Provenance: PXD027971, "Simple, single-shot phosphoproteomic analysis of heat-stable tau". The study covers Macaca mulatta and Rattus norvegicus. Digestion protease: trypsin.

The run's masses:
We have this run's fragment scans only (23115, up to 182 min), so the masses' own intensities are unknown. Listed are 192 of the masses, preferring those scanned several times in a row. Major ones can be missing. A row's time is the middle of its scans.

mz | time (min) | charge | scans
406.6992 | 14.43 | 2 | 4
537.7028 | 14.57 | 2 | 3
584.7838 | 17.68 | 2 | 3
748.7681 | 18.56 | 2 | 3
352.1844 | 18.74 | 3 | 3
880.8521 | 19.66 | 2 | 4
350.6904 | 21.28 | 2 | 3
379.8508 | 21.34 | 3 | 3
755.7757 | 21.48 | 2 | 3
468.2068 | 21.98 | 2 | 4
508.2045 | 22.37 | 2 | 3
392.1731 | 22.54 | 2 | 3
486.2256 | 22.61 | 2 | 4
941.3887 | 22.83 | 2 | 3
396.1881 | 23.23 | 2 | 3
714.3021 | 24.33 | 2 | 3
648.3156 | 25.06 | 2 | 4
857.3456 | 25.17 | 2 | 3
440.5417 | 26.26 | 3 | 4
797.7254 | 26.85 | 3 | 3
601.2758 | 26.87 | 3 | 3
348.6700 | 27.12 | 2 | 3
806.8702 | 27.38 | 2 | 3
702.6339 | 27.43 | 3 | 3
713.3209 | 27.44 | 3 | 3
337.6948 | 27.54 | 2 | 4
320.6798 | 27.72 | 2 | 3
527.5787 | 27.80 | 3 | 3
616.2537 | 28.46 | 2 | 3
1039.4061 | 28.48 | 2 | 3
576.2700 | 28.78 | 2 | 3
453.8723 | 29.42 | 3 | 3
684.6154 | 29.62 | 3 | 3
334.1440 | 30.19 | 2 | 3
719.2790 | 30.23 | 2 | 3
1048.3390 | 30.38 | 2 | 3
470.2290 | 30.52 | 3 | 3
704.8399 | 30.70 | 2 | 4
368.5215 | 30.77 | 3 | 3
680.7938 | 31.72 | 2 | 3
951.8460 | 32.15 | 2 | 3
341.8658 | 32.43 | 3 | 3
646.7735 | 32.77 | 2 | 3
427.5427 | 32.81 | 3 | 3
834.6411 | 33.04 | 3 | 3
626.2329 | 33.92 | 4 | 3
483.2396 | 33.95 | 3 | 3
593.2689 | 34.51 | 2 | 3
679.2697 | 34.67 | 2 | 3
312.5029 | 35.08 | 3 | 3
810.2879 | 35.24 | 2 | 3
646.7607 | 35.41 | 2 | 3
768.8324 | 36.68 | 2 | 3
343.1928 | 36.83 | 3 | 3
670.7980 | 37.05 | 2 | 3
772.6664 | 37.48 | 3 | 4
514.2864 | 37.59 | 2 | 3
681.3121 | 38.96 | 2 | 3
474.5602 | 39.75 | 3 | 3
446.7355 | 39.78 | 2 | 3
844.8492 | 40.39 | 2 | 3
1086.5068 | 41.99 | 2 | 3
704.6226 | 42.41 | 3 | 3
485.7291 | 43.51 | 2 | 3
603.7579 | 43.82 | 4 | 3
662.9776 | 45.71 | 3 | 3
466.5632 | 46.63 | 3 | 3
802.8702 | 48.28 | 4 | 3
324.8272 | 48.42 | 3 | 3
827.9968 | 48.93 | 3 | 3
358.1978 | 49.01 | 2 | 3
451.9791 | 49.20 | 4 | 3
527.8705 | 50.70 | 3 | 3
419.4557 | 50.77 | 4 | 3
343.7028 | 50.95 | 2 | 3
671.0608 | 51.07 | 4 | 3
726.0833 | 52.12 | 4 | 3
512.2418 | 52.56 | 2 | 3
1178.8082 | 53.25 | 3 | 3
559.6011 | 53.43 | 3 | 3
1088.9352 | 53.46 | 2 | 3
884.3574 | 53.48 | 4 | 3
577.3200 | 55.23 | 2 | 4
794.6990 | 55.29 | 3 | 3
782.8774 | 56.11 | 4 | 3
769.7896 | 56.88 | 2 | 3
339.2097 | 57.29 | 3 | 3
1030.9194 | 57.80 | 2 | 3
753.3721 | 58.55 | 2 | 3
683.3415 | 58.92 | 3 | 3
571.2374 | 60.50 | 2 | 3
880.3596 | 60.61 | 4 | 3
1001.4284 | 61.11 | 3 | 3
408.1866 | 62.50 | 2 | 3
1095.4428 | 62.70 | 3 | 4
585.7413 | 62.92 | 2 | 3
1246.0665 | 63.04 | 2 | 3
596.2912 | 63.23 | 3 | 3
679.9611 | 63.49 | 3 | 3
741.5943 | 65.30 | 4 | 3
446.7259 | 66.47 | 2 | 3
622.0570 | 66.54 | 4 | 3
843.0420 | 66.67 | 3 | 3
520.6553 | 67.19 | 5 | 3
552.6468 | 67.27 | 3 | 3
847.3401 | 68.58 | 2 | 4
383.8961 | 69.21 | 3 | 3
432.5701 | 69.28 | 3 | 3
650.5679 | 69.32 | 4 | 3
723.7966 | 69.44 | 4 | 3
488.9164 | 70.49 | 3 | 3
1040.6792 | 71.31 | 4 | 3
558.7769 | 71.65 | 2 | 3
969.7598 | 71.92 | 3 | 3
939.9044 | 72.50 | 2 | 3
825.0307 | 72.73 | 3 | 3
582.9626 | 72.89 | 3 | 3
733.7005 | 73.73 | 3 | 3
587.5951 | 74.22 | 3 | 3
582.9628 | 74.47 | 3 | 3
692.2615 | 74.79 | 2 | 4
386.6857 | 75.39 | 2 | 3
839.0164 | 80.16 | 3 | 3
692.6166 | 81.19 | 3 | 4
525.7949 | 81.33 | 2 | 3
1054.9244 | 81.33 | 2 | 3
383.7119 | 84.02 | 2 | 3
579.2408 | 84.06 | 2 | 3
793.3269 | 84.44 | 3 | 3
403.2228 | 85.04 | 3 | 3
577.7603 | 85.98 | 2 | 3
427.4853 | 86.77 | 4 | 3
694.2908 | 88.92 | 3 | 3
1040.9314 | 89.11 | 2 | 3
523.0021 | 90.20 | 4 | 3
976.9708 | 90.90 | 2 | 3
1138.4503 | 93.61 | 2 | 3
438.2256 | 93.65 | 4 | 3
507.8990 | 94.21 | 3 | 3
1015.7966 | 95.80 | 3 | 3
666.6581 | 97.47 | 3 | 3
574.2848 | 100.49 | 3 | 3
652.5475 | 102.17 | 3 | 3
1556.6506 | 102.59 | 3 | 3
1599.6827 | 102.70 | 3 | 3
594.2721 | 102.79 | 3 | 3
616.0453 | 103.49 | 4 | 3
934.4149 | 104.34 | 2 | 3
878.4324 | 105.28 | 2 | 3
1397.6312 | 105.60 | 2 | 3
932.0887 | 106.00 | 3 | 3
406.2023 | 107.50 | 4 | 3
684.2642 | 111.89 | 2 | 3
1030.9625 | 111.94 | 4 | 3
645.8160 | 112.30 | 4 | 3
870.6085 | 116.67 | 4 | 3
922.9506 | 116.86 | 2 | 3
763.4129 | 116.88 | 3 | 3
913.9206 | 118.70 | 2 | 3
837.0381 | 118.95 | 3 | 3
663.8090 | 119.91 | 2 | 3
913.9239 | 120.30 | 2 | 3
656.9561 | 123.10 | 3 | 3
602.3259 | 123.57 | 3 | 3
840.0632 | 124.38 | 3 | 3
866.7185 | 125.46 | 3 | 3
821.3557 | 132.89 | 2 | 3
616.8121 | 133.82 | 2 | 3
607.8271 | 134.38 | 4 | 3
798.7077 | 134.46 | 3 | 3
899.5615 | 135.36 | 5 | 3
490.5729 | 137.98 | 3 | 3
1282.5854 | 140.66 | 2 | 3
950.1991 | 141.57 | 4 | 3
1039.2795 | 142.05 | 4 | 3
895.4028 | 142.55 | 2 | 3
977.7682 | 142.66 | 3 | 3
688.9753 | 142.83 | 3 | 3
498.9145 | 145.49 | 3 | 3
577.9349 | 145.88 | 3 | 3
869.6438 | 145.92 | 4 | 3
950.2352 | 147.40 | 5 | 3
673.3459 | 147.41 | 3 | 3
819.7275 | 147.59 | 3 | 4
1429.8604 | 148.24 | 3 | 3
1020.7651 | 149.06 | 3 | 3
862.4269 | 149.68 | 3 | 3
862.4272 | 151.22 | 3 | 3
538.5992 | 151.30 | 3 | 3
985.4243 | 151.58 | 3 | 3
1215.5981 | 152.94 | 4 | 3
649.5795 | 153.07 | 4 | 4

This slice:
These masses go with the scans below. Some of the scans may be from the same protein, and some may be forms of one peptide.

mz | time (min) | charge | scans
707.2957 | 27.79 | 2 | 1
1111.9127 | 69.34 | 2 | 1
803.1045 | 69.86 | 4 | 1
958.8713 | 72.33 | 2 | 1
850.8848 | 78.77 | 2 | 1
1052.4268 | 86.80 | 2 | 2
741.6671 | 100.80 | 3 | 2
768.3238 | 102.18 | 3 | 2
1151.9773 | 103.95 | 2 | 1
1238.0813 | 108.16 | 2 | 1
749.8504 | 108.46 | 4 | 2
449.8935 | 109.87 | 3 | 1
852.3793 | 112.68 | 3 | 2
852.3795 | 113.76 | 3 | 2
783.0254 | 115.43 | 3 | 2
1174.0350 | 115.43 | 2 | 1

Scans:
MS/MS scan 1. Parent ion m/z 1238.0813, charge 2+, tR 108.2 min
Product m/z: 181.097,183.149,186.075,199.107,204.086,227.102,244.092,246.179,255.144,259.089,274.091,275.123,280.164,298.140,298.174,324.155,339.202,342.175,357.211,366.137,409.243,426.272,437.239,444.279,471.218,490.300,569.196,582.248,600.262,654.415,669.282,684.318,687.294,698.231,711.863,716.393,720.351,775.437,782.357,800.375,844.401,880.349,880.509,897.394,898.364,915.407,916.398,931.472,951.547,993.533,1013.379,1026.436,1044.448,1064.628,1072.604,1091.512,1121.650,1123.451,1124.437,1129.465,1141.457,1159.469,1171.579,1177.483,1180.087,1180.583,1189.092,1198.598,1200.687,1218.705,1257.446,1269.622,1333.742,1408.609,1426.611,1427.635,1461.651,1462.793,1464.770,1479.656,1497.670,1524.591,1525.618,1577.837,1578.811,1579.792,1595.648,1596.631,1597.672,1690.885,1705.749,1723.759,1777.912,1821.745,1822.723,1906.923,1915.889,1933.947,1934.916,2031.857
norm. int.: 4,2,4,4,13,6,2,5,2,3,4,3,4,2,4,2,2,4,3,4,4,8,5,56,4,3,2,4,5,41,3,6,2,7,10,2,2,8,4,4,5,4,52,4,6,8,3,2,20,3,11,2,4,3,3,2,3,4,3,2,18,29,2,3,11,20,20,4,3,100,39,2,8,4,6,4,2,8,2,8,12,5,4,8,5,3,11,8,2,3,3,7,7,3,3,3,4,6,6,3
Annotated peaks: {"246.179": "y2", "444.279": "y4", "654.415": "y6", "880.509": "y8", "951.547": "y9", "1064.628": "y10", "1121.650": "y11", "1218.705": "y12", "1333.742": "y13", "1462.793": "y14", "1690.885": "y16", "1777.912": "y17", "569.196": "b5", "698.231": "b6", "898.364": "b8", "1013.379": "b9", "1257.446": "b11", "1524.591": "b14", "1595.648": "b15", "1821.745": "b17", "2031.857": "b19", "426.272": "y4-H2O", "1200.687": "y12-H2O", "255.144": "b3-H2O", "342.175": "b4-H3PO4", "471.218": "b5-H3PO4", "600.262": "b6-H3PO4", "687.294": "b7-H3PO4", "800.375": "b8-H3PO4", "880.349": "b8-H2O", "915.407": "b9-H3PO4", "1044.448": "b10-H3PO4", "1159.469": "b11-H3PO4", "1426.611": "b14-H3PO4", "1497.670": "b15-H3PO4", "1723.759": "b17-H3PO4", "1189.092": "parent-H3PO4²⁺", "181.097": "internal-PT-H2O", "199.107": "internal-PT", "227.102": "internal-PE", "259.089": "internal-EE", "280.164": "internal-PTV-H2O", "298.140": "internal-APE", "298.174": "internal-PTV", "324.155": "internal-PEP", "339.202": "internal-PGLA", "409.243": "internal-PLPT", "437.239": "internal-PEPL"}
First choice: KGSS(ph)EESLDEDPGLAPEPLPTVK
Confidence in the match: 55%
Alternatives: KGS(ph)SEESLDEDPGLAPEPLPTVK (45%)
From: Ankyrin 2 (ANK2, F7H4E8)

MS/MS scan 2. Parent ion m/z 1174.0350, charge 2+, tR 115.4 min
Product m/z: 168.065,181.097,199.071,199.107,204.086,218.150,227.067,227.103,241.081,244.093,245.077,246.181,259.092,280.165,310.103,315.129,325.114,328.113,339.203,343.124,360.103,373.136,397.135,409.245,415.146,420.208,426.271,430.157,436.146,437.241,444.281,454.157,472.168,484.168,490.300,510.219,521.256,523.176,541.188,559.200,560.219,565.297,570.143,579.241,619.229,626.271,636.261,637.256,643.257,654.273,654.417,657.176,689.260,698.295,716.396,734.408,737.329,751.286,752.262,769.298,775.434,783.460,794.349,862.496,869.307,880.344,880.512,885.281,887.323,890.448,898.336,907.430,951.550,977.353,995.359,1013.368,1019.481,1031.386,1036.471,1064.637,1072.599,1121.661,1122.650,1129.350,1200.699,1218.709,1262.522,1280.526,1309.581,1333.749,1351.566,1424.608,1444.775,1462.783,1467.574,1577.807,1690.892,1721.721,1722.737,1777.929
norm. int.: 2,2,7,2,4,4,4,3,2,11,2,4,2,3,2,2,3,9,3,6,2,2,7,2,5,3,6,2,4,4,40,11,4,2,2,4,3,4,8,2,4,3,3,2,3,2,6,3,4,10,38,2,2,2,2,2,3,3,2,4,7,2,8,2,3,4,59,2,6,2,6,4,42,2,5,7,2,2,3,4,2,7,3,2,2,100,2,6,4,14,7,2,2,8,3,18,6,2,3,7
Annotated peaks: {"246.181": "y2", "444.281": "y4", "654.417": "y6", "783.460": "y7", "880.512": "y8", "951.550": "y9", "1064.637": "y10", "1121.661": "y11", "1218.709": "y12", "1333.749": "y13", "1462.783": "y14", "1577.807": "y15", "1690.892": "y16", "1777.929": "y17", "570.143": "b5", "657.176": "b6", "885.281": "b8", "1129.350": "b10", "426.271": "y4-H2O", "862.496": "y8-H2O", "1200.699": "y12-H2O", "1444.775": "y14-H2O", "343.124": "b4-H3PO4", "472.168": "b5-H3PO4", "559.200": "b6-H3PO4", "1031.386": "b10-H3PO4", "181.097": "internal-PT-H2O", "199.107": "internal-PT", "227.067": "internal-DE-H2O", "227.103": "internal-PE", "241.081": "internal-EE-H2O", "245.077": "internal-DE", "259.092": "internal-EE", "339.203": "internal-PGLA", "360.103": "internal-DED", "409.245": "internal-PLPT", "437.241": "internal-PEPL", "565.297": "internal-PGLAPE"}
First choice: GSS(ph)EESLDEDPGLAPEPLPTVK
Confidence in the match: 75%
Alternatives: GS(ph)SEESLDEDPGLAPEPLPTVK (20%)
From: Ankyrin 2 (ANK2, F7H4E8)

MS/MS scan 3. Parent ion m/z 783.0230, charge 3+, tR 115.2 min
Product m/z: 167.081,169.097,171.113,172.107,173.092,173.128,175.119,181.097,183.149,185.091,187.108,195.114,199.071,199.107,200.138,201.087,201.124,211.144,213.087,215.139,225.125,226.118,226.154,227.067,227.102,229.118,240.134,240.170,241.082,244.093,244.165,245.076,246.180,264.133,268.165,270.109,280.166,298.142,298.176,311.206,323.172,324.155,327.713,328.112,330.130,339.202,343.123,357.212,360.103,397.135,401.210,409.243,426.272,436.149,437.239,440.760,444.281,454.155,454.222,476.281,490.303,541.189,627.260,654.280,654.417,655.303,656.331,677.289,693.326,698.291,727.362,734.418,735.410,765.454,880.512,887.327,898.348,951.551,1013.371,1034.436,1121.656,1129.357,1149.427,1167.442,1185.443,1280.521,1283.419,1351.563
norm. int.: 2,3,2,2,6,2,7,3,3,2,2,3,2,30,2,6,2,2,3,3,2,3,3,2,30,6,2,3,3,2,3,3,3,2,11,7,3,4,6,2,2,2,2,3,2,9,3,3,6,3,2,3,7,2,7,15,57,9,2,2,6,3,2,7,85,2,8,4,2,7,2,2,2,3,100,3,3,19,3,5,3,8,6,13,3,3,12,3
Annotated peaks: {"246.180": "y2", "444.281": "y4", "654.417": "y6", "327.713": "y6²⁺", "880.512": "y8", "440.760": "y8²⁺", "951.551": "y9", "476.281": "y9²⁺", "1121.656": "y11", "1129.357": "b10", "1283.419": "b12", "426.272": "y4-H2O", "765.454": "y7-H2O", "343.123": "b4-H2O", "1185.443": "b12-H3PO4", "169.097": "internal-AP", "171.113": "internal-GL", "173.128": "internal-TV-CO", "181.097": "internal-PT-H2O", "183.149": "internal-PL-CO", "185.091": "internal-DP-CO", "199.107": "internal-PT", "201.124": "internal-TV", "211.144": "internal-PL", "213.087": "internal-DP", "227.067": "internal-DE-H2O", "227.102": "internal-PE", "229.118": "internal-LD", "245.076": "internal-DE", "268.165": "internal-PGL", "270.109": "internal-DPG", "280.166": "internal-PTV-H2O", "298.176": "internal-PTV", "324.155": "internal-PEP", "339.202": "internal-PGLA", "360.103": "internal-DED", "409.243": "internal-PLPT", "437.239": "internal-PEPL"}
First choice: GSSEES(ph)LDEDPGLAPEPLPTVK
Confidence in the match: 50%
Alternatives: GSS(ph)EESLDEDPGLAPEPLPTVK (25%); GS(ph)SEESLDEDPGLAPEPLPTVK (15%)
From: Ankyrin 2 (ANK2, F7H4E8)

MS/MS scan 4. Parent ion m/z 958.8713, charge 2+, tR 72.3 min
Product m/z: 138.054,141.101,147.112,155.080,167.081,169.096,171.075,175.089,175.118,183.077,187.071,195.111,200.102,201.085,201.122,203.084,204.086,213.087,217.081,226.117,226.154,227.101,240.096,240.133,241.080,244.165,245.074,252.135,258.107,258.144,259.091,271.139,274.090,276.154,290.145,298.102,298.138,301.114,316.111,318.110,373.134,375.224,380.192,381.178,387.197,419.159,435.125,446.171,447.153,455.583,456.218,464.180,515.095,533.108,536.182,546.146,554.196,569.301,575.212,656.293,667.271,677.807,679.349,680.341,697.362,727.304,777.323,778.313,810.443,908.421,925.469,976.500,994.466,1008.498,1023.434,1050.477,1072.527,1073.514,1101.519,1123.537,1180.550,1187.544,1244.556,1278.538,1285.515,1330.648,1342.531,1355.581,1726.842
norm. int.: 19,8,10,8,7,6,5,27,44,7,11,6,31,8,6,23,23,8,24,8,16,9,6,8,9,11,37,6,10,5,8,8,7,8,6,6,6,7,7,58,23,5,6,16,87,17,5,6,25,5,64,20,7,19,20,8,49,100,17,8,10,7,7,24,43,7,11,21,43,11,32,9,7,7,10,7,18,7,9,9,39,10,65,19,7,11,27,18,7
Annotated peaks: {"175.118": "y1", "290.145": "y2", "387.197": "y3", "554.196": "y4", "667.271": "y5", "908.421": "y7", "1023.434": "y8", "1285.515": "y10", "1342.531": "y11", "203.084": "b2", "318.110": "b3", "447.153": "b4", "575.212": "b5", "456.218": "y4-H3PO4", "536.182": "y4-H2O", "569.301": "y5-H3PO4", "697.362": "y6-H3PO4", "777.323": "y6-H2O", "778.313": "y6-NH3", "810.443": "y7-H3PO4", "925.469": "y8-H3PO4", "1187.544": "y10-H3PO4", "1244.556": "y11-H3PO4", "1278.538": "y11-CH4SO", "175.089": "a2", "419.159": "a4", "187.071": "internal-AD", "213.087": "internal-PD", "217.081": "internal-DE-CO", "240.096": "internal-EQ-H2O", "245.074": "internal-DE", "258.107": "internal-EQ", "298.102": "internal-ADE-H2O", "301.114": "internal-QGD", "316.111": "internal-ADE", "373.134": "internal-DEQ"}
First choice: MADEQGDM(ox)DLQIS(ph)PDR
Confidence in the match: 99%
From: Ankyrin 2 (ANK2, F7H4E8)

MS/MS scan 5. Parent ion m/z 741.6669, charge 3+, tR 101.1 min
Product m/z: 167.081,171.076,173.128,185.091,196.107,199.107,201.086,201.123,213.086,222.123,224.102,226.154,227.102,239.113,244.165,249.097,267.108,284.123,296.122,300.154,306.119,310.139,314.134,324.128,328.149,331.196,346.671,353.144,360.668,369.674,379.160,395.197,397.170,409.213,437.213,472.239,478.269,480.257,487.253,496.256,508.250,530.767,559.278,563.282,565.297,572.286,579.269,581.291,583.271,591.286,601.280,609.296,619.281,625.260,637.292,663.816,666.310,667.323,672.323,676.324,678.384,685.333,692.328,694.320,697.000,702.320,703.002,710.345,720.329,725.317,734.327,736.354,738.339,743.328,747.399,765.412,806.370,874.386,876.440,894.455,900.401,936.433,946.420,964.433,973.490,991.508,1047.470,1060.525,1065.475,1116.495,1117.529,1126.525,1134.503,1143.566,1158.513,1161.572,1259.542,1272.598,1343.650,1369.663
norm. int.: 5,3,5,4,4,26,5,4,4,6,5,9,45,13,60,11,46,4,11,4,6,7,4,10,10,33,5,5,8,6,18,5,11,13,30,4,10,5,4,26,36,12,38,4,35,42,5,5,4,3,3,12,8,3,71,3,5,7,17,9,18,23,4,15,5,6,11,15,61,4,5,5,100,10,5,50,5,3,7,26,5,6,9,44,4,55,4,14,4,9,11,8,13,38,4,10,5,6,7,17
Annotated peaks: {"244.165": "y2", "331.196": "y3", "478.269": "y4", "565.297": "y5", "678.384": "y6", "765.412": "y7", "894.455": "y8", "991.508": "y9", "496.256": "y9²⁺", "1158.513": "y10", "1259.542": "y11", "743.328": "y13²⁺", "267.108": "b2", "324.128": "b3", "437.213": "b4", "508.250": "b5", "637.292": "b6", "738.339": "b7", "369.674": "b7²⁺", "964.433": "b9", "1065.475": "b10", "226.154": "y2-H2O", "747.399": "y7-H2O", "876.440": "y8-H2O", "973.490": "y9-H2O", "487.253": "y9-H2O²⁺", "1060.525": "y10-H3PO4", "530.767": "y10-H3PO4²⁺", "1161.572": "y11-H3PO4", "581.291": "y11-H3PO4²⁺", "734.327": "y13-H2O²⁺", "249.097": "b2-H2O", "306.119": "b3-H2O", "619.281": "b6-H2O", "720.329": "b7-H2O", "360.668": "b7-H2O²⁺", "946.420": "b9-H2O", "1047.470": "b10-H2O", "1134.503": "b11-H3PO4", "239.113": "a2", "480.257": "a5", "609.296": "a6", "710.345": "a7", "936.433": "a9", "167.081": "internal-SP-H2O", "173.128": "internal-SL-CO", "185.091": "internal-SP", "199.107": "internal-TP", "201.086": "internal-AE", "201.123": "internal-SL", "227.102": "internal-PE", "296.122": "internal-PES-H2O", "300.154": "internal-EGL", "310.139": "internal-ETP-H2O", "314.134": "internal-PES", "328.149": "internal-ETP"}
First choice: HEGLAETPETS(ph)PESLSFSPK
Confidence in the match: 99%
From: Ankyrin 2 (ANK2, F7H4E8)

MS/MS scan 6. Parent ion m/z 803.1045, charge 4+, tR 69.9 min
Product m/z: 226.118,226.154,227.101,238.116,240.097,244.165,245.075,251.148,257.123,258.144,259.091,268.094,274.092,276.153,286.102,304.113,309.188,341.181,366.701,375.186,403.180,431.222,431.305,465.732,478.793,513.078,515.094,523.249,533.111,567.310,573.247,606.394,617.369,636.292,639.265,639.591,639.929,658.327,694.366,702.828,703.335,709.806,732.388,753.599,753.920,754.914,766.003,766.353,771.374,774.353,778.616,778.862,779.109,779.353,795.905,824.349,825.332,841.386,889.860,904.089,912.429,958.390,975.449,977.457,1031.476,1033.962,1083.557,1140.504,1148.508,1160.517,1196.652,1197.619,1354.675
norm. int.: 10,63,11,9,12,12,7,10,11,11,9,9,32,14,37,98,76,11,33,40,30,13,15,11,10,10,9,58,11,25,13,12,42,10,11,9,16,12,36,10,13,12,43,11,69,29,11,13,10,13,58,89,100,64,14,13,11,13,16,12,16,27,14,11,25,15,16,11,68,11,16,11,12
Annotated peaks: {"431.305": "y3", "617.369": "y5", "309.188": "y5²⁺", "732.388": "y6", "366.701": "y6²⁺", "431.222": "y7²⁺", "304.113": "b3", "403.180": "b4", "1083.557": "b11", "1196.652": "b12", "1033.962": "b19²⁺", "465.732": "y8-H3PO4²⁺", "523.249": "y9-H3PO4²⁺", "1160.517": "y10-H3PO4", "709.806": "y12-H3PO4²⁺", "825.332": "y14-H3PO4²⁺", "889.860": "y15-H3PO4²⁺", "958.390": "y16-H3PO4²⁺", "1148.508": "y20-H3PO4²⁺", "286.102": "b3-H2O", "573.247": "b6-H2O", "375.186": "a4", "778.616": "parent-H3PO4⁴⁺", "226.154": "internal-PK", "245.075": "internal-ED", "251.148": "internal-IH", "258.144": "internal-EK", "259.091": "internal-EE", "606.394": "internal-PKPAVI", "778.862": "parent-H3PO4⁴⁺ iso1", "779.109": "parent-H3PO4⁴⁺ iso2", "779.353": "parent-H3PO4⁴⁺ iso3"}
First choice: TSDVSTPKPAVIHEC(cam)AEEDDS(ph)EN(deam)GEKKR
Confidence in the match: 90%
From: Ankyrin 2 (ANK2, F7H4E8)

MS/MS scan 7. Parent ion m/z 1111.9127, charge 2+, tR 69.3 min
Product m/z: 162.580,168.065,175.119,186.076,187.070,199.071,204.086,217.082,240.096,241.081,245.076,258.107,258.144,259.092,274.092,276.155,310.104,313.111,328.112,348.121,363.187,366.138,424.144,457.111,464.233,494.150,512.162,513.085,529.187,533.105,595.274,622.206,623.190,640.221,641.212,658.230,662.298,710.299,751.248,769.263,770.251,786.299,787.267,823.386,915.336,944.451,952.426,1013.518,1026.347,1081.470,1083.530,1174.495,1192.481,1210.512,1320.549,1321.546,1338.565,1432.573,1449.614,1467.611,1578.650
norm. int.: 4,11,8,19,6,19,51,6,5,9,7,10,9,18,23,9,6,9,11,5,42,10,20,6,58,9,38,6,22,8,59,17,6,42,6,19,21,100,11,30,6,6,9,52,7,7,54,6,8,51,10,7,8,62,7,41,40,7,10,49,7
Annotated peaks: {"276.155": "y2", "363.187": "y3", "464.233": "y4", "595.274": "y5", "710.299": "y6", "823.386": "y7", "952.426": "y8", "1081.470": "y9", "1210.512": "y10", "1338.565": "y11", "1467.611": "y12", "217.082": "b2", "258.144": "y2-H2O", "1320.549": "y11-H2O", "1321.546": "y11-NH3", "1449.614": "y12-H2O", "1578.650": "y13-NH3", "199.071": "b2-H2O", "328.112": "b3-H2O", "658.230": "b6-H3PO4", "787.267": "b7-H3PO4", "915.336": "b8-H3PO4", "240.096": "internal-QE-H2O", "241.081": "internal-EE-H2O", "258.107": "internal-QE", "259.092": "internal-EE", "348.121": "internal-DMT"}
First choice: ESES(ph)DQEQEEEIDMTSEK
Confidence in the match: 60%
Alternatives: ES(ph)ESDQEQEEEIDMTSEK (35%)
From: Ankyrin 2 (ANK2, F7H4E8)

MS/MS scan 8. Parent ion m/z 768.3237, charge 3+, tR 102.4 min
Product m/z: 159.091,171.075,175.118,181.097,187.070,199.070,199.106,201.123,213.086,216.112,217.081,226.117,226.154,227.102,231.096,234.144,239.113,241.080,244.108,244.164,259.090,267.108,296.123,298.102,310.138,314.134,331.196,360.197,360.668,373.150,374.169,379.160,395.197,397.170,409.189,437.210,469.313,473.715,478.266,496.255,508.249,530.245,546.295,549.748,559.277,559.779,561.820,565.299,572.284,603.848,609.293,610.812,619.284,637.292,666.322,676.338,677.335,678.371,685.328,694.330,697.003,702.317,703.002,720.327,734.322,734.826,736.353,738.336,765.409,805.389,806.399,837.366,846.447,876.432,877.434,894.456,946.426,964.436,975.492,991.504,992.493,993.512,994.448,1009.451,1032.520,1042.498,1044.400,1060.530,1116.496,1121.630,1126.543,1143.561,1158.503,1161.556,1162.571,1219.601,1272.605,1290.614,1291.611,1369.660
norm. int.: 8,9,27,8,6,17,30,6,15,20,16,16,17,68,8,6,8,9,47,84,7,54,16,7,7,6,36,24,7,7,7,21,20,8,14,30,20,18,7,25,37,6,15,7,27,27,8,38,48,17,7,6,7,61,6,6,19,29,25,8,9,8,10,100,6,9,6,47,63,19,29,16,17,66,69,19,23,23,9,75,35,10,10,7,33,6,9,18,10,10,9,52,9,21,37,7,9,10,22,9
Against scan 5, this peptide measures about 79.97 Da heavier. Recurring here: scan 5's y3, y4, y5, y7, y8, y9, y9²⁺ and y10. Moved by the same mass: scan 5's b9 to 1044.400.
Annotated peaks: {"244.164": "y2", "331.196": "y3", "478.266": "y4", "565.299": "y5", "765.409": "y7", "894.456": "y8", "991.504": "y9", "496.255": "y9²⁺", "1158.503": "y10", "267.108": "b2", "437.210": "b4", "508.249": "b5", "637.292": "b6", "1044.400": "b9", "226.154": "y2-H2O", "877.434": "y8-NH3", "1060.530": "y10-H3PO4", "1290.614": "y12-H3PO4", "694.330": "y13-H3PO4²⁺", "734.322": "y13-H2O²⁺", "619.284": "b6-H2O", "720.327": "b7-H3PO4", "360.668": "b7-H3PO4²⁺", "409.189": "b8-H3PO4²⁺", "946.426": "b9-H3PO4", "473.715": "b9-H3PO4²⁺", "239.113": "a2", "609.293": "a6", "187.070": "internal-EG", "199.070": "internal-ES-H2O", "199.106": "internal-PE-CO", "201.123": "internal-SL", "213.086": "internal-ET-H2O", "217.081": "internal-ES", "227.102": "internal-PE", "231.096": "internal-ET", "296.123": "internal-PES-H2O", "314.134": "internal-PES", "734.826": "y13-H2O²⁺ iso1"}
First choice: HEGLAET(ph)PETS(ph)PESLSFSPK
Confidence in the match: 95%
From: Ankyrin 2 (ANK2, F7H4E8)

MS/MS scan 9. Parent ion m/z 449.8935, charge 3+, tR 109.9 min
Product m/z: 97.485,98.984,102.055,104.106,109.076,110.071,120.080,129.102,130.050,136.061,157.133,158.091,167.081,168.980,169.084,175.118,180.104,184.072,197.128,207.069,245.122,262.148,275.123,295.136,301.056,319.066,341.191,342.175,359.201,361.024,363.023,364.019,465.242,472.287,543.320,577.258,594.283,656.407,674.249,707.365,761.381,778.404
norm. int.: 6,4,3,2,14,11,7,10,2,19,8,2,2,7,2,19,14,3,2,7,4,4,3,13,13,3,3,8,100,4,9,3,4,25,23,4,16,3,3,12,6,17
Annotated peaks: {"175.118": "y1", "262.148": "y2", "359.201": "y3", "180.104": "y3²⁺", "472.287": "y4", "543.320": "y5", "656.407": "y6", "158.091": "y1-NH3", "245.122": "y2-NH3", "341.191": "y3-H2O", "342.175": "y3-NH3", "167.081": "b2-H3PO4", "295.136": "b3-H3PO4", "465.242": "b5-H3PO4", "594.283": "b6-H3PO4", "674.249": "b6-H2O", "707.365": "b7-H3PO4", "778.404": "b8-H3PO4", "102.055": "imm E"}
First choice: S(ph)PQGLELALPSR
Confidence in the match: 99%
From: Ankyrin 2 (ANK2, F7H4E8)

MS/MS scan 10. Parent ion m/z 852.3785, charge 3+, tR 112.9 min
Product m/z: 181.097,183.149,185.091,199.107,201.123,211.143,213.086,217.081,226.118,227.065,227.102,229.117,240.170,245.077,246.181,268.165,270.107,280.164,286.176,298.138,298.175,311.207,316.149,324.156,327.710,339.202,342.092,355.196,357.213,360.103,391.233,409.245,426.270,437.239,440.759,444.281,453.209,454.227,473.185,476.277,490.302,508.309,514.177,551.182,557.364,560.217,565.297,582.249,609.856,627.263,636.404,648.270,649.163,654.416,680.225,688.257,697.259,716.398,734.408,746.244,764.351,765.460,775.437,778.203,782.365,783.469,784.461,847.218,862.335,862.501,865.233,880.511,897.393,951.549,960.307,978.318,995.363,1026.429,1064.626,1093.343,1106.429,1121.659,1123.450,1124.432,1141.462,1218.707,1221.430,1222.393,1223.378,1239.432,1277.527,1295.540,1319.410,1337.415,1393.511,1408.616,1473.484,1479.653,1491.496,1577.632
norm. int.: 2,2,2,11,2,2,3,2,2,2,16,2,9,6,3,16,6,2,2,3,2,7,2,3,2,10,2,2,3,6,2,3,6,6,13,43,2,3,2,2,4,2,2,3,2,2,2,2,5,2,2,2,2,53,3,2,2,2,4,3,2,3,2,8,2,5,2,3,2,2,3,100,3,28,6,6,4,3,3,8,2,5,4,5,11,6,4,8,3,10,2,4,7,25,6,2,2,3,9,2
Annotated peaks: {"246.181": "y2", "444.281": "y4", "557.364": "y5", "654.416": "y6", "327.710": "y6²⁺", "880.511": "y8", "440.759": "y8²⁺", "951.549": "y9", "476.277": "y9²⁺", "1064.626": "y10", "1121.659": "y11", "1218.707": "y12", "609.856": "y12²⁺", "649.163": "b5", "778.203": "b6", "865.233": "b7", "978.318": "b8", "1093.343": "b9", "1222.393": "b10", "1337.415": "b11", "1491.496": "b13", "746.244": "b13²⁺", "426.270": "y4-H2O", "636.404": "y6-H2O", "862.501": "y8-H2O", "551.182": "b5-H3PO4", "680.225": "b6-H3PO4", "847.218": "b7-H2O", "960.307": "b8-H2O", "995.363": "b9-H3PO4", "1239.432": "b11-H3PO4", "1319.410": "b11-H2O", "1393.511": "b13-H3PO4", "1473.484": "b13-H2O", "697.259": "b13-H3PO4²⁺", "1577.632": "b15-H3PO4", "181.097": "internal-PT-H2O", "183.149": "internal-PL-CO", "185.091": "internal-DP-CO", "199.107": "internal-PT", "201.123": "internal-SL", "211.143": "internal-PL", "213.086": "internal-DP", "217.081": "internal-ES", "227.065": "internal-DE-H2O", "227.102": "internal-PE", "229.117": "internal-LD", "245.077": "internal-DE", "268.165": "internal-PGL", "270.107": "internal-DPG", "280.164": "internal-PTV-H2O", "298.138": "internal-APE", "298.175": "internal-PTV", "316.149": "internal-SLD", "324.156": "internal-PEP", "339.202": "internal-PGLA", "342.092": "internal-DED-H2O", "360.103": "internal-DED", "409.245": "internal-PLPT", "437.239": "internal-PEPL", "473.185": "internal-LDED", "508.309": "internal-PLPTV", "565.297": "internal-PGLAPE"}
First choice: KGS(ph)S(ph)EESLDEDPGLAPEPLPTVK
Confidence in the match: 99%
From: Ankyrin 2 (ANK2, F7H4E8)

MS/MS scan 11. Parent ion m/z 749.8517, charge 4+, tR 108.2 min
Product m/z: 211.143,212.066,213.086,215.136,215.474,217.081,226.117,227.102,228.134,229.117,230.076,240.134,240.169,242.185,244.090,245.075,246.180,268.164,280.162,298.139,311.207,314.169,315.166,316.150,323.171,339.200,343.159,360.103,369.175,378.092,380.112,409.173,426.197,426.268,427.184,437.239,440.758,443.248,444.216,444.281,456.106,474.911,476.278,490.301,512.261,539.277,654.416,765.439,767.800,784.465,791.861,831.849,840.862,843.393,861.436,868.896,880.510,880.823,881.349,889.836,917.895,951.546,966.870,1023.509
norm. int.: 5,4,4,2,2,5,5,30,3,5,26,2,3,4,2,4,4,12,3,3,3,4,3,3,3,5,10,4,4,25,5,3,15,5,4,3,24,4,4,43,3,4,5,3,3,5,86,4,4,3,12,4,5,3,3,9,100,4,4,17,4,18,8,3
Annotated peaks: {"246.180": "y2", "444.281": "y4", "654.416": "y6", "880.510": "y8", "440.758": "y8²⁺", "951.546": "y9", "476.278": "y9²⁺", "314.169": "b3", "767.800": "b13²⁺", "889.836": "b15²⁺", "966.870": "b17²⁺", "426.268": "y4-H2O", "765.439": "y7-H2O", "880.823": "b15-H2O²⁺", "917.895": "b17-H3PO4²⁺", "211.143": "internal-PL", "213.086": "internal-DP", "217.081": "internal-SE", "227.102": "internal-PE", "229.117": "internal-LD", "242.185": "internal-LK", "245.075": "internal-DE", "268.164": "internal-PGL", "298.139": "internal-APE", "339.200": "internal-PGLA", "360.103": "internal-DED", "437.239": "internal-PEPL"}
First choice: AELKKGS(ph)SEES(ph)LDEDPGLAPEPLPTVK
Confidence in the match: 35%
Alternatives: AELKKGSS(ph)EES(ph)LDEDPGLAPEPLPTVK (35%); AELKKGS(ph)S(ph)EESLDEDPGLAPEPLPTVK (20%)
From: Ankyrin 2 (ANK2, F7H4E8)

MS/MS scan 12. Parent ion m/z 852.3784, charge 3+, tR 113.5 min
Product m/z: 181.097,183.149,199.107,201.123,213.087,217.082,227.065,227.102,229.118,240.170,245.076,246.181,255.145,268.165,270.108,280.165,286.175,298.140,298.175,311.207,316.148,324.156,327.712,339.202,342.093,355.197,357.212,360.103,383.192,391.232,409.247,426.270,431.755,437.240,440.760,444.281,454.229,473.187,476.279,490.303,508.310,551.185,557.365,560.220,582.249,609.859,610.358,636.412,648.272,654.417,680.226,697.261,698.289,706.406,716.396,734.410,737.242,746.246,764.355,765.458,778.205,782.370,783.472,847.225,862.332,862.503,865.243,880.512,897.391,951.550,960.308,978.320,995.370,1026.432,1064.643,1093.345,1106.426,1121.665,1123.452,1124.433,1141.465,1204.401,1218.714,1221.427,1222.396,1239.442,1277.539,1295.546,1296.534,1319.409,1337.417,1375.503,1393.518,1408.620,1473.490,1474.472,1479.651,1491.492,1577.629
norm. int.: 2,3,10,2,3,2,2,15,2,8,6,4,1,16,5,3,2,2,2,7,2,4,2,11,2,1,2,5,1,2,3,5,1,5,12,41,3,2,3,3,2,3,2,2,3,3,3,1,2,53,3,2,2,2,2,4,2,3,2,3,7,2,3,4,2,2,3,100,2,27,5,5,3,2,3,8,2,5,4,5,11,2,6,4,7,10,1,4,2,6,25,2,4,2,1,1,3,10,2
Same precursor as scan 10. Shared peaks include that scan's y8, y8²⁺, y9, y9²⁺, y10, y11, y12 and y12²⁺.
Annotated peaks: {"246.181": "y2", "444.281": "y4", "557.365": "y5", "654.417": "y6", "327.712": "y6²⁺", "880.512": "y8", "440.760": "y8²⁺", "951.550": "y9", "476.279": "y9²⁺", "1064.643": "y10", "1121.665": "y11", "1218.714": "y12", "609.859": "y12²⁺", "778.205": "b6", "865.243": "b7", "978.320": "b8", "1093.345": "b9", "1222.396": "b10", "1337.417": "b11", "1491.492": "b13", "746.246": "b13²⁺", "426.270": "y4-H2O", "636.412": "y6-H2O", "862.503": "y8-H2O", "431.755": "y8-H2O²⁺", "255.145": "b3-H3PO4", "551.185": "b5-H3PO4", "680.226": "b6-H3PO4", "847.225": "b7-H2O", "960.308": "b8-H2O", "995.370": "b9-H3PO4", "1239.442": "b11-H3PO4", "1319.409": "b11-H2O", "1393.518": "b13-H3PO4", "1473.490": "b13-H2O", "1474.472": "b13-NH3", "697.261": "b13-H3PO4²⁺", "737.242": "b13-H2O²⁺", "1577.629": "b15-H3PO4", "181.097": "internal-PT-H2O", "199.107": "internal-PT", "201.123": "internal-SL", "213.087": "internal-DP", "217.082": "internal-ES", "227.065": "internal-DE-H2O", "227.102": "internal-PE", "229.118": "internal-LD", "245.076": "internal-DE", "268.165": "internal-PGL", "270.108": "internal-DPG", "280.165": "internal-PTV-H2O", "298.140": "internal-APE", "298.175": "internal-PTV", "316.148": "internal-SLD", "324.156": "internal-PEP", "339.202": "internal-PGLA", "342.093": "internal-DED-H2O", "360.103": "internal-DED", "383.192": "internal-DPGL", "409.247": "internal-PLPT", "437.240": "internal-PEPL", "473.187": "internal-LDED", "508.310": "internal-PLPTV", "610.358": "y12²⁺ iso1"}
First choice: KGS(ph)S(ph)EESLDEDPGLAPEPLPTVK
Confidence in the match: 99%
From: Ankyrin 2 (ANK2, F7H4E8)

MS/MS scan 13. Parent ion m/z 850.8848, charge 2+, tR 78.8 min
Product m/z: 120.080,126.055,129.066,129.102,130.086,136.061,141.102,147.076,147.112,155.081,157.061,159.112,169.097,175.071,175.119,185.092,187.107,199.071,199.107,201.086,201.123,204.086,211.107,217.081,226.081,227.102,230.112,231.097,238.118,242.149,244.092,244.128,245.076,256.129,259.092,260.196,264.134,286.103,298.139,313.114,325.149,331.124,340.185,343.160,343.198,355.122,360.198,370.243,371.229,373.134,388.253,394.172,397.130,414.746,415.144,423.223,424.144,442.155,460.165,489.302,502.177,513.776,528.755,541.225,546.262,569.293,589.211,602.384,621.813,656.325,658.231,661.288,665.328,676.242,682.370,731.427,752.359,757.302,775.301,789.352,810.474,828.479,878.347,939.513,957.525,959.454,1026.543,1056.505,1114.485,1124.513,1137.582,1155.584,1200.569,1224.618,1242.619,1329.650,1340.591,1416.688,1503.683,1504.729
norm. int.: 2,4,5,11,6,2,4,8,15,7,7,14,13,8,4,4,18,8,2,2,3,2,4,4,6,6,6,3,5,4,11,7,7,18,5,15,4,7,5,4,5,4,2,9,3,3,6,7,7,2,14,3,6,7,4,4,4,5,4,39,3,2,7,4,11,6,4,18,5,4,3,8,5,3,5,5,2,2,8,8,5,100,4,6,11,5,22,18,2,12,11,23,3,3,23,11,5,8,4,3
Annotated peaks: {"147.112": "y1", "260.196": "y2", "388.253": "y3", "489.302": "y4", "602.384": "y5", "731.427": "y6", "828.479": "y7", "414.746": "y7²⁺", "957.525": "y8", "1124.513": "y9", "1340.591": "y11", "187.107": "b2", "129.102": "y1-H2O", "130.086": "y1-NH3", "370.243": "y3-H2O", "371.229": "y3-NH3", "810.474": "y7-H2O", "939.513": "y8-H2O", "1026.543": "y9-H3PO4", "513.776": "y9-H3PO4²⁺", "1155.584": "y10-H3PO4", "1242.619": "y11-H3PO4", "621.813": "y11-H3PO4²⁺", "1329.650": "y12-H3PO4", "665.328": "y12-H3PO4²⁺", "1416.688": "y13-H3PO4", "752.359": "y14-H3PO4²⁺", "169.097": "b2-H2O", "256.129": "b3-H2O", "343.160": "b4-H2O", "775.301": "b8-H3PO4", "1114.485": "b11-H3PO4", "159.112": "a2", "147.076": "internal-SS-CO", "157.061": "internal-SS-H2O", "175.071": "internal-SS", "199.071": "internal-SE-H2O", "199.107": "internal-EP-CO", "217.081": "internal-SE", "227.102": "internal-EP", "230.112": "internal-TQ", "242.149": "internal-QL", "340.185": "internal-PEL", "343.198": "internal-LTQ", "569.293": "internal-PELTQ"}
First choice: VSSSSES(ph)EPELTQLK
Confidence in the match: 99%
From: Ankyrin 2 (ANK2, F7H4E8)

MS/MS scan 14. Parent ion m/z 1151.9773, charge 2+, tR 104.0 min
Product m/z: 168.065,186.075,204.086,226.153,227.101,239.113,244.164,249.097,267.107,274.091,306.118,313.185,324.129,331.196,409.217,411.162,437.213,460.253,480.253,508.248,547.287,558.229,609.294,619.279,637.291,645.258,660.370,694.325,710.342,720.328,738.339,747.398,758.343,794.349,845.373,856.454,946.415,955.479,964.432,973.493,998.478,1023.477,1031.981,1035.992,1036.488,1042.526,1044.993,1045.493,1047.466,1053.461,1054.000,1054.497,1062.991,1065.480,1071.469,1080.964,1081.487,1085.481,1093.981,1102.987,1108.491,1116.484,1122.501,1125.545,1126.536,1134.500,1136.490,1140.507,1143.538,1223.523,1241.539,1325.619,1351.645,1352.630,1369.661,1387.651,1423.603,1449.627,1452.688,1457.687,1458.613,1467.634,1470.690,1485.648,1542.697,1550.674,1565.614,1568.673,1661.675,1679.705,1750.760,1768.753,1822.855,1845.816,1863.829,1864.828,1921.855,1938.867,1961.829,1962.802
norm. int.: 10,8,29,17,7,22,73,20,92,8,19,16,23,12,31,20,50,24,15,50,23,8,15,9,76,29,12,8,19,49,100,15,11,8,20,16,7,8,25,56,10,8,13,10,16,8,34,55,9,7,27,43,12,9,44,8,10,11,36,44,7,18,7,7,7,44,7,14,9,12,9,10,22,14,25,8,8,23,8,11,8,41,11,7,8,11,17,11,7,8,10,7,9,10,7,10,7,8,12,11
Same neutral mass as scan 8, at another charge, but 2 min later. A modification may sit on another residue here, which would move the fragments between the two sites. Recurring here: scan 8's b2, b4, b5, b6 and y2.
Annotated peaks: {"244.164": "y2", "411.162": "y3", "558.229": "y4", "645.258": "y5", "758.343": "y6", "845.373": "y7", "1071.469": "y9", "1565.614": "y13", "267.107": "b2", "324.129": "b3", "437.213": "b4", "508.248": "b5", "637.291": "b6", "738.339": "b7", "964.432": "b9", "1065.480": "b10", "226.153": "y2-H2O", "313.185": "y3-H3PO4", "460.253": "y4-H3PO4", "547.287": "y5-H3PO4", "660.370": "y6-H3PO4", "747.398": "y7-H3PO4", "973.493": "y9-H3PO4", "1053.461": "y9-H2O", "1241.539": "y11-H3PO4", "1467.634": "y13-H3PO4", "1568.673": "y14-H3PO4", "1768.753": "y16-H3PO4", "1962.802": "y17-NH3", "1938.867": "y18-H3PO4", "249.097": "b2-H2O", "306.118": "b3-H2O", "619.279": "b6-H2O", "720.328": "b7-H2O", "946.415": "b9-H2O", "1047.466": "b10-H2O", "1134.500": "b11-H3PO4", "239.113": "a2", "409.217": "a4", "480.253": "a5", "609.294": "a6", "710.342": "a7", "1102.987": "parent-H3PO4²⁺", "227.101": "internal-PE"}
First choice: HEGLAETPETS(ph)PESLSFS(ph)PK
Confidence in the match: 99%
From: Ankyrin 2 (ANK2, F7H4E8)

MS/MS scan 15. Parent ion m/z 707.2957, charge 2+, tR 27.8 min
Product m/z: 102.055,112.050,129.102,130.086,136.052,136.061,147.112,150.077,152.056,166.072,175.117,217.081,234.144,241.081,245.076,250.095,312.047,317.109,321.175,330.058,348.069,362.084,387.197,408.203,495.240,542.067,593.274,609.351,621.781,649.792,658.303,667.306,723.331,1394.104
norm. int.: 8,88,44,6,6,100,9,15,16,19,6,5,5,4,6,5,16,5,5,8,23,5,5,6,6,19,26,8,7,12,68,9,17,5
Annotated peaks: {"147.112": "y1", "234.144": "y2", "321.175": "y3", "408.203": "y4", "495.240": "y5", "723.331": "y7", "387.197": "b3", "129.102": "y1-H2O", "130.086": "y1-NH3", "593.274": "b5-H3PO4", "658.303": "parent-H3PO4²⁺", "102.055": "imm E"}
First choice: TERHS(ph)PMSSSSK
Confidence in the match: 98%
From: Ankyrin 2 (ANK2, F7H4E8)

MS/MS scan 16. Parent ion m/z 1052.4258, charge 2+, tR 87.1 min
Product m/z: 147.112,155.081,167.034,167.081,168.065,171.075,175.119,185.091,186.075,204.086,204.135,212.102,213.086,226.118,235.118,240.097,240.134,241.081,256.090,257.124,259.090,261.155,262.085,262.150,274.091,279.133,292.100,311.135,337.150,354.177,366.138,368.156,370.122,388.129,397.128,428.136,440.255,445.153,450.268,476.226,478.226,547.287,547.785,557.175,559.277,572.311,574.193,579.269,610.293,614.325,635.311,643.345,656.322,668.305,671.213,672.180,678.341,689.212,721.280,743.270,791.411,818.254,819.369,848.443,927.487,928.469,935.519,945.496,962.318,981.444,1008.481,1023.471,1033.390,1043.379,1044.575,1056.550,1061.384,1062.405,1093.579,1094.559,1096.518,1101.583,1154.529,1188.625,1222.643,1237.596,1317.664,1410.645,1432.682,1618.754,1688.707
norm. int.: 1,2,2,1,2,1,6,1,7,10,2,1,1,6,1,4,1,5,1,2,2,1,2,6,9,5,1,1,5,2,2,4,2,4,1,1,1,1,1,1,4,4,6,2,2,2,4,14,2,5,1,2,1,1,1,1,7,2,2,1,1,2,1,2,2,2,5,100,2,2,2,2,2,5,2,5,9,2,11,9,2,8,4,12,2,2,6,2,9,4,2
Annotated peaks: {"175.119": "y1", "262.150": "y2", "478.226": "y4", "579.269": "y5", "678.341": "y6", "791.411": "y7", "848.443": "y8", "945.496": "y9", "1044.575": "y10", "1101.583": "y11", "1188.625": "y12", "1317.664": "y13", "1432.682": "y14", "1618.754": "y16", "262.085": "b2", "672.180": "b6", "927.487": "y9-H2O", "928.469": "y9-NH3", "388.129": "b4-H3PO4", "445.153": "b5-H3PO4", "574.193": "b6-H3PO4", "689.212": "b7-H3PO4", "818.254": "b8-H3PO4", "962.318": "b10-H3PO4", "1061.384": "b11-H3PO4", "155.081": "internal-PG"}
First choice: C(cam)TGS(ph)GEDESGVPGLVTSESR
Confidence in the match: 95%
From: Ankyrin 2 (ANK2, F7H4E8)

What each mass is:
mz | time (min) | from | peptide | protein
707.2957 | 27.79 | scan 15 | TERHS(ph)PMSSSSK | ANK2
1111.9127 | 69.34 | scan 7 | ESES(ph)DQEQEEEIDMTSEK (site uncertain) | ANK2
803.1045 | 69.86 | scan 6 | TSDVSTPKPAVIHEC(cam)AEEDDS(ph)EN(deam)GEKKR | ANK2
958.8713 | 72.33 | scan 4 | MADEQGDM(ox)DLQIS(ph)PDR | ANK2
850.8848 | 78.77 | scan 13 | VSSSSES(ph)EPELTQLK | ANK2
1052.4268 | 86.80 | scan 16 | C(cam)TGS(ph)GEDESGVPGLVTSESR | ANK2
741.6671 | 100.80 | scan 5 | HEGLAETPETS(ph)PESLSFSPK | ANK2
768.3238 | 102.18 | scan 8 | HEGLAET(ph)PETS(ph)PESLSFSPK | ANK2
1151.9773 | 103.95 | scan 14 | HEGLAETPETS(ph)PESLSFS(ph)PK | ANK2
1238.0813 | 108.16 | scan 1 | KGSS(ph)EESLDEDPGLAPEPLPTVK (site uncertain) | ANK2
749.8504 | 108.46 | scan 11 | AELKKGS(ph)SEES(ph)LDEDPGLAPEPLPTVK (site uncertain) | ANK2
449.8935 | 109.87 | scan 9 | S(ph)PQGLELALPSR | ANK2
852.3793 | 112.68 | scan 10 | KGS(ph)S(ph)EESLDEDPGLAPEPLPTVK | ANK2
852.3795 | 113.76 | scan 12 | KGS(ph)S(ph)EESLDEDPGLAPEPLPTVK | ANK2
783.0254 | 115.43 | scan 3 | GSSEES(ph)LDEDPGLAPEPLPTVK (site uncertain) | ANK2
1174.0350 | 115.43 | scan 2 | GSS(ph)EESLDEDPGLAPEPLPTVK (site uncertain) | ANK2

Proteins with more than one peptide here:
- Scans 1, 2, 3, 4, 5, 6, 7, 8, 9, 10, 11, 12, 13, 14, 15 and 16: 11 peptides of Ankyrin 2 (ANK2, F7H4E8). These scans cover residues 1473-1490, 1722-1748, 1859-1870, 2111-2126, 2229-2248, 2401-2412, 2550-2577, 2635-2654 and 2656-2670 of its 4045 residues.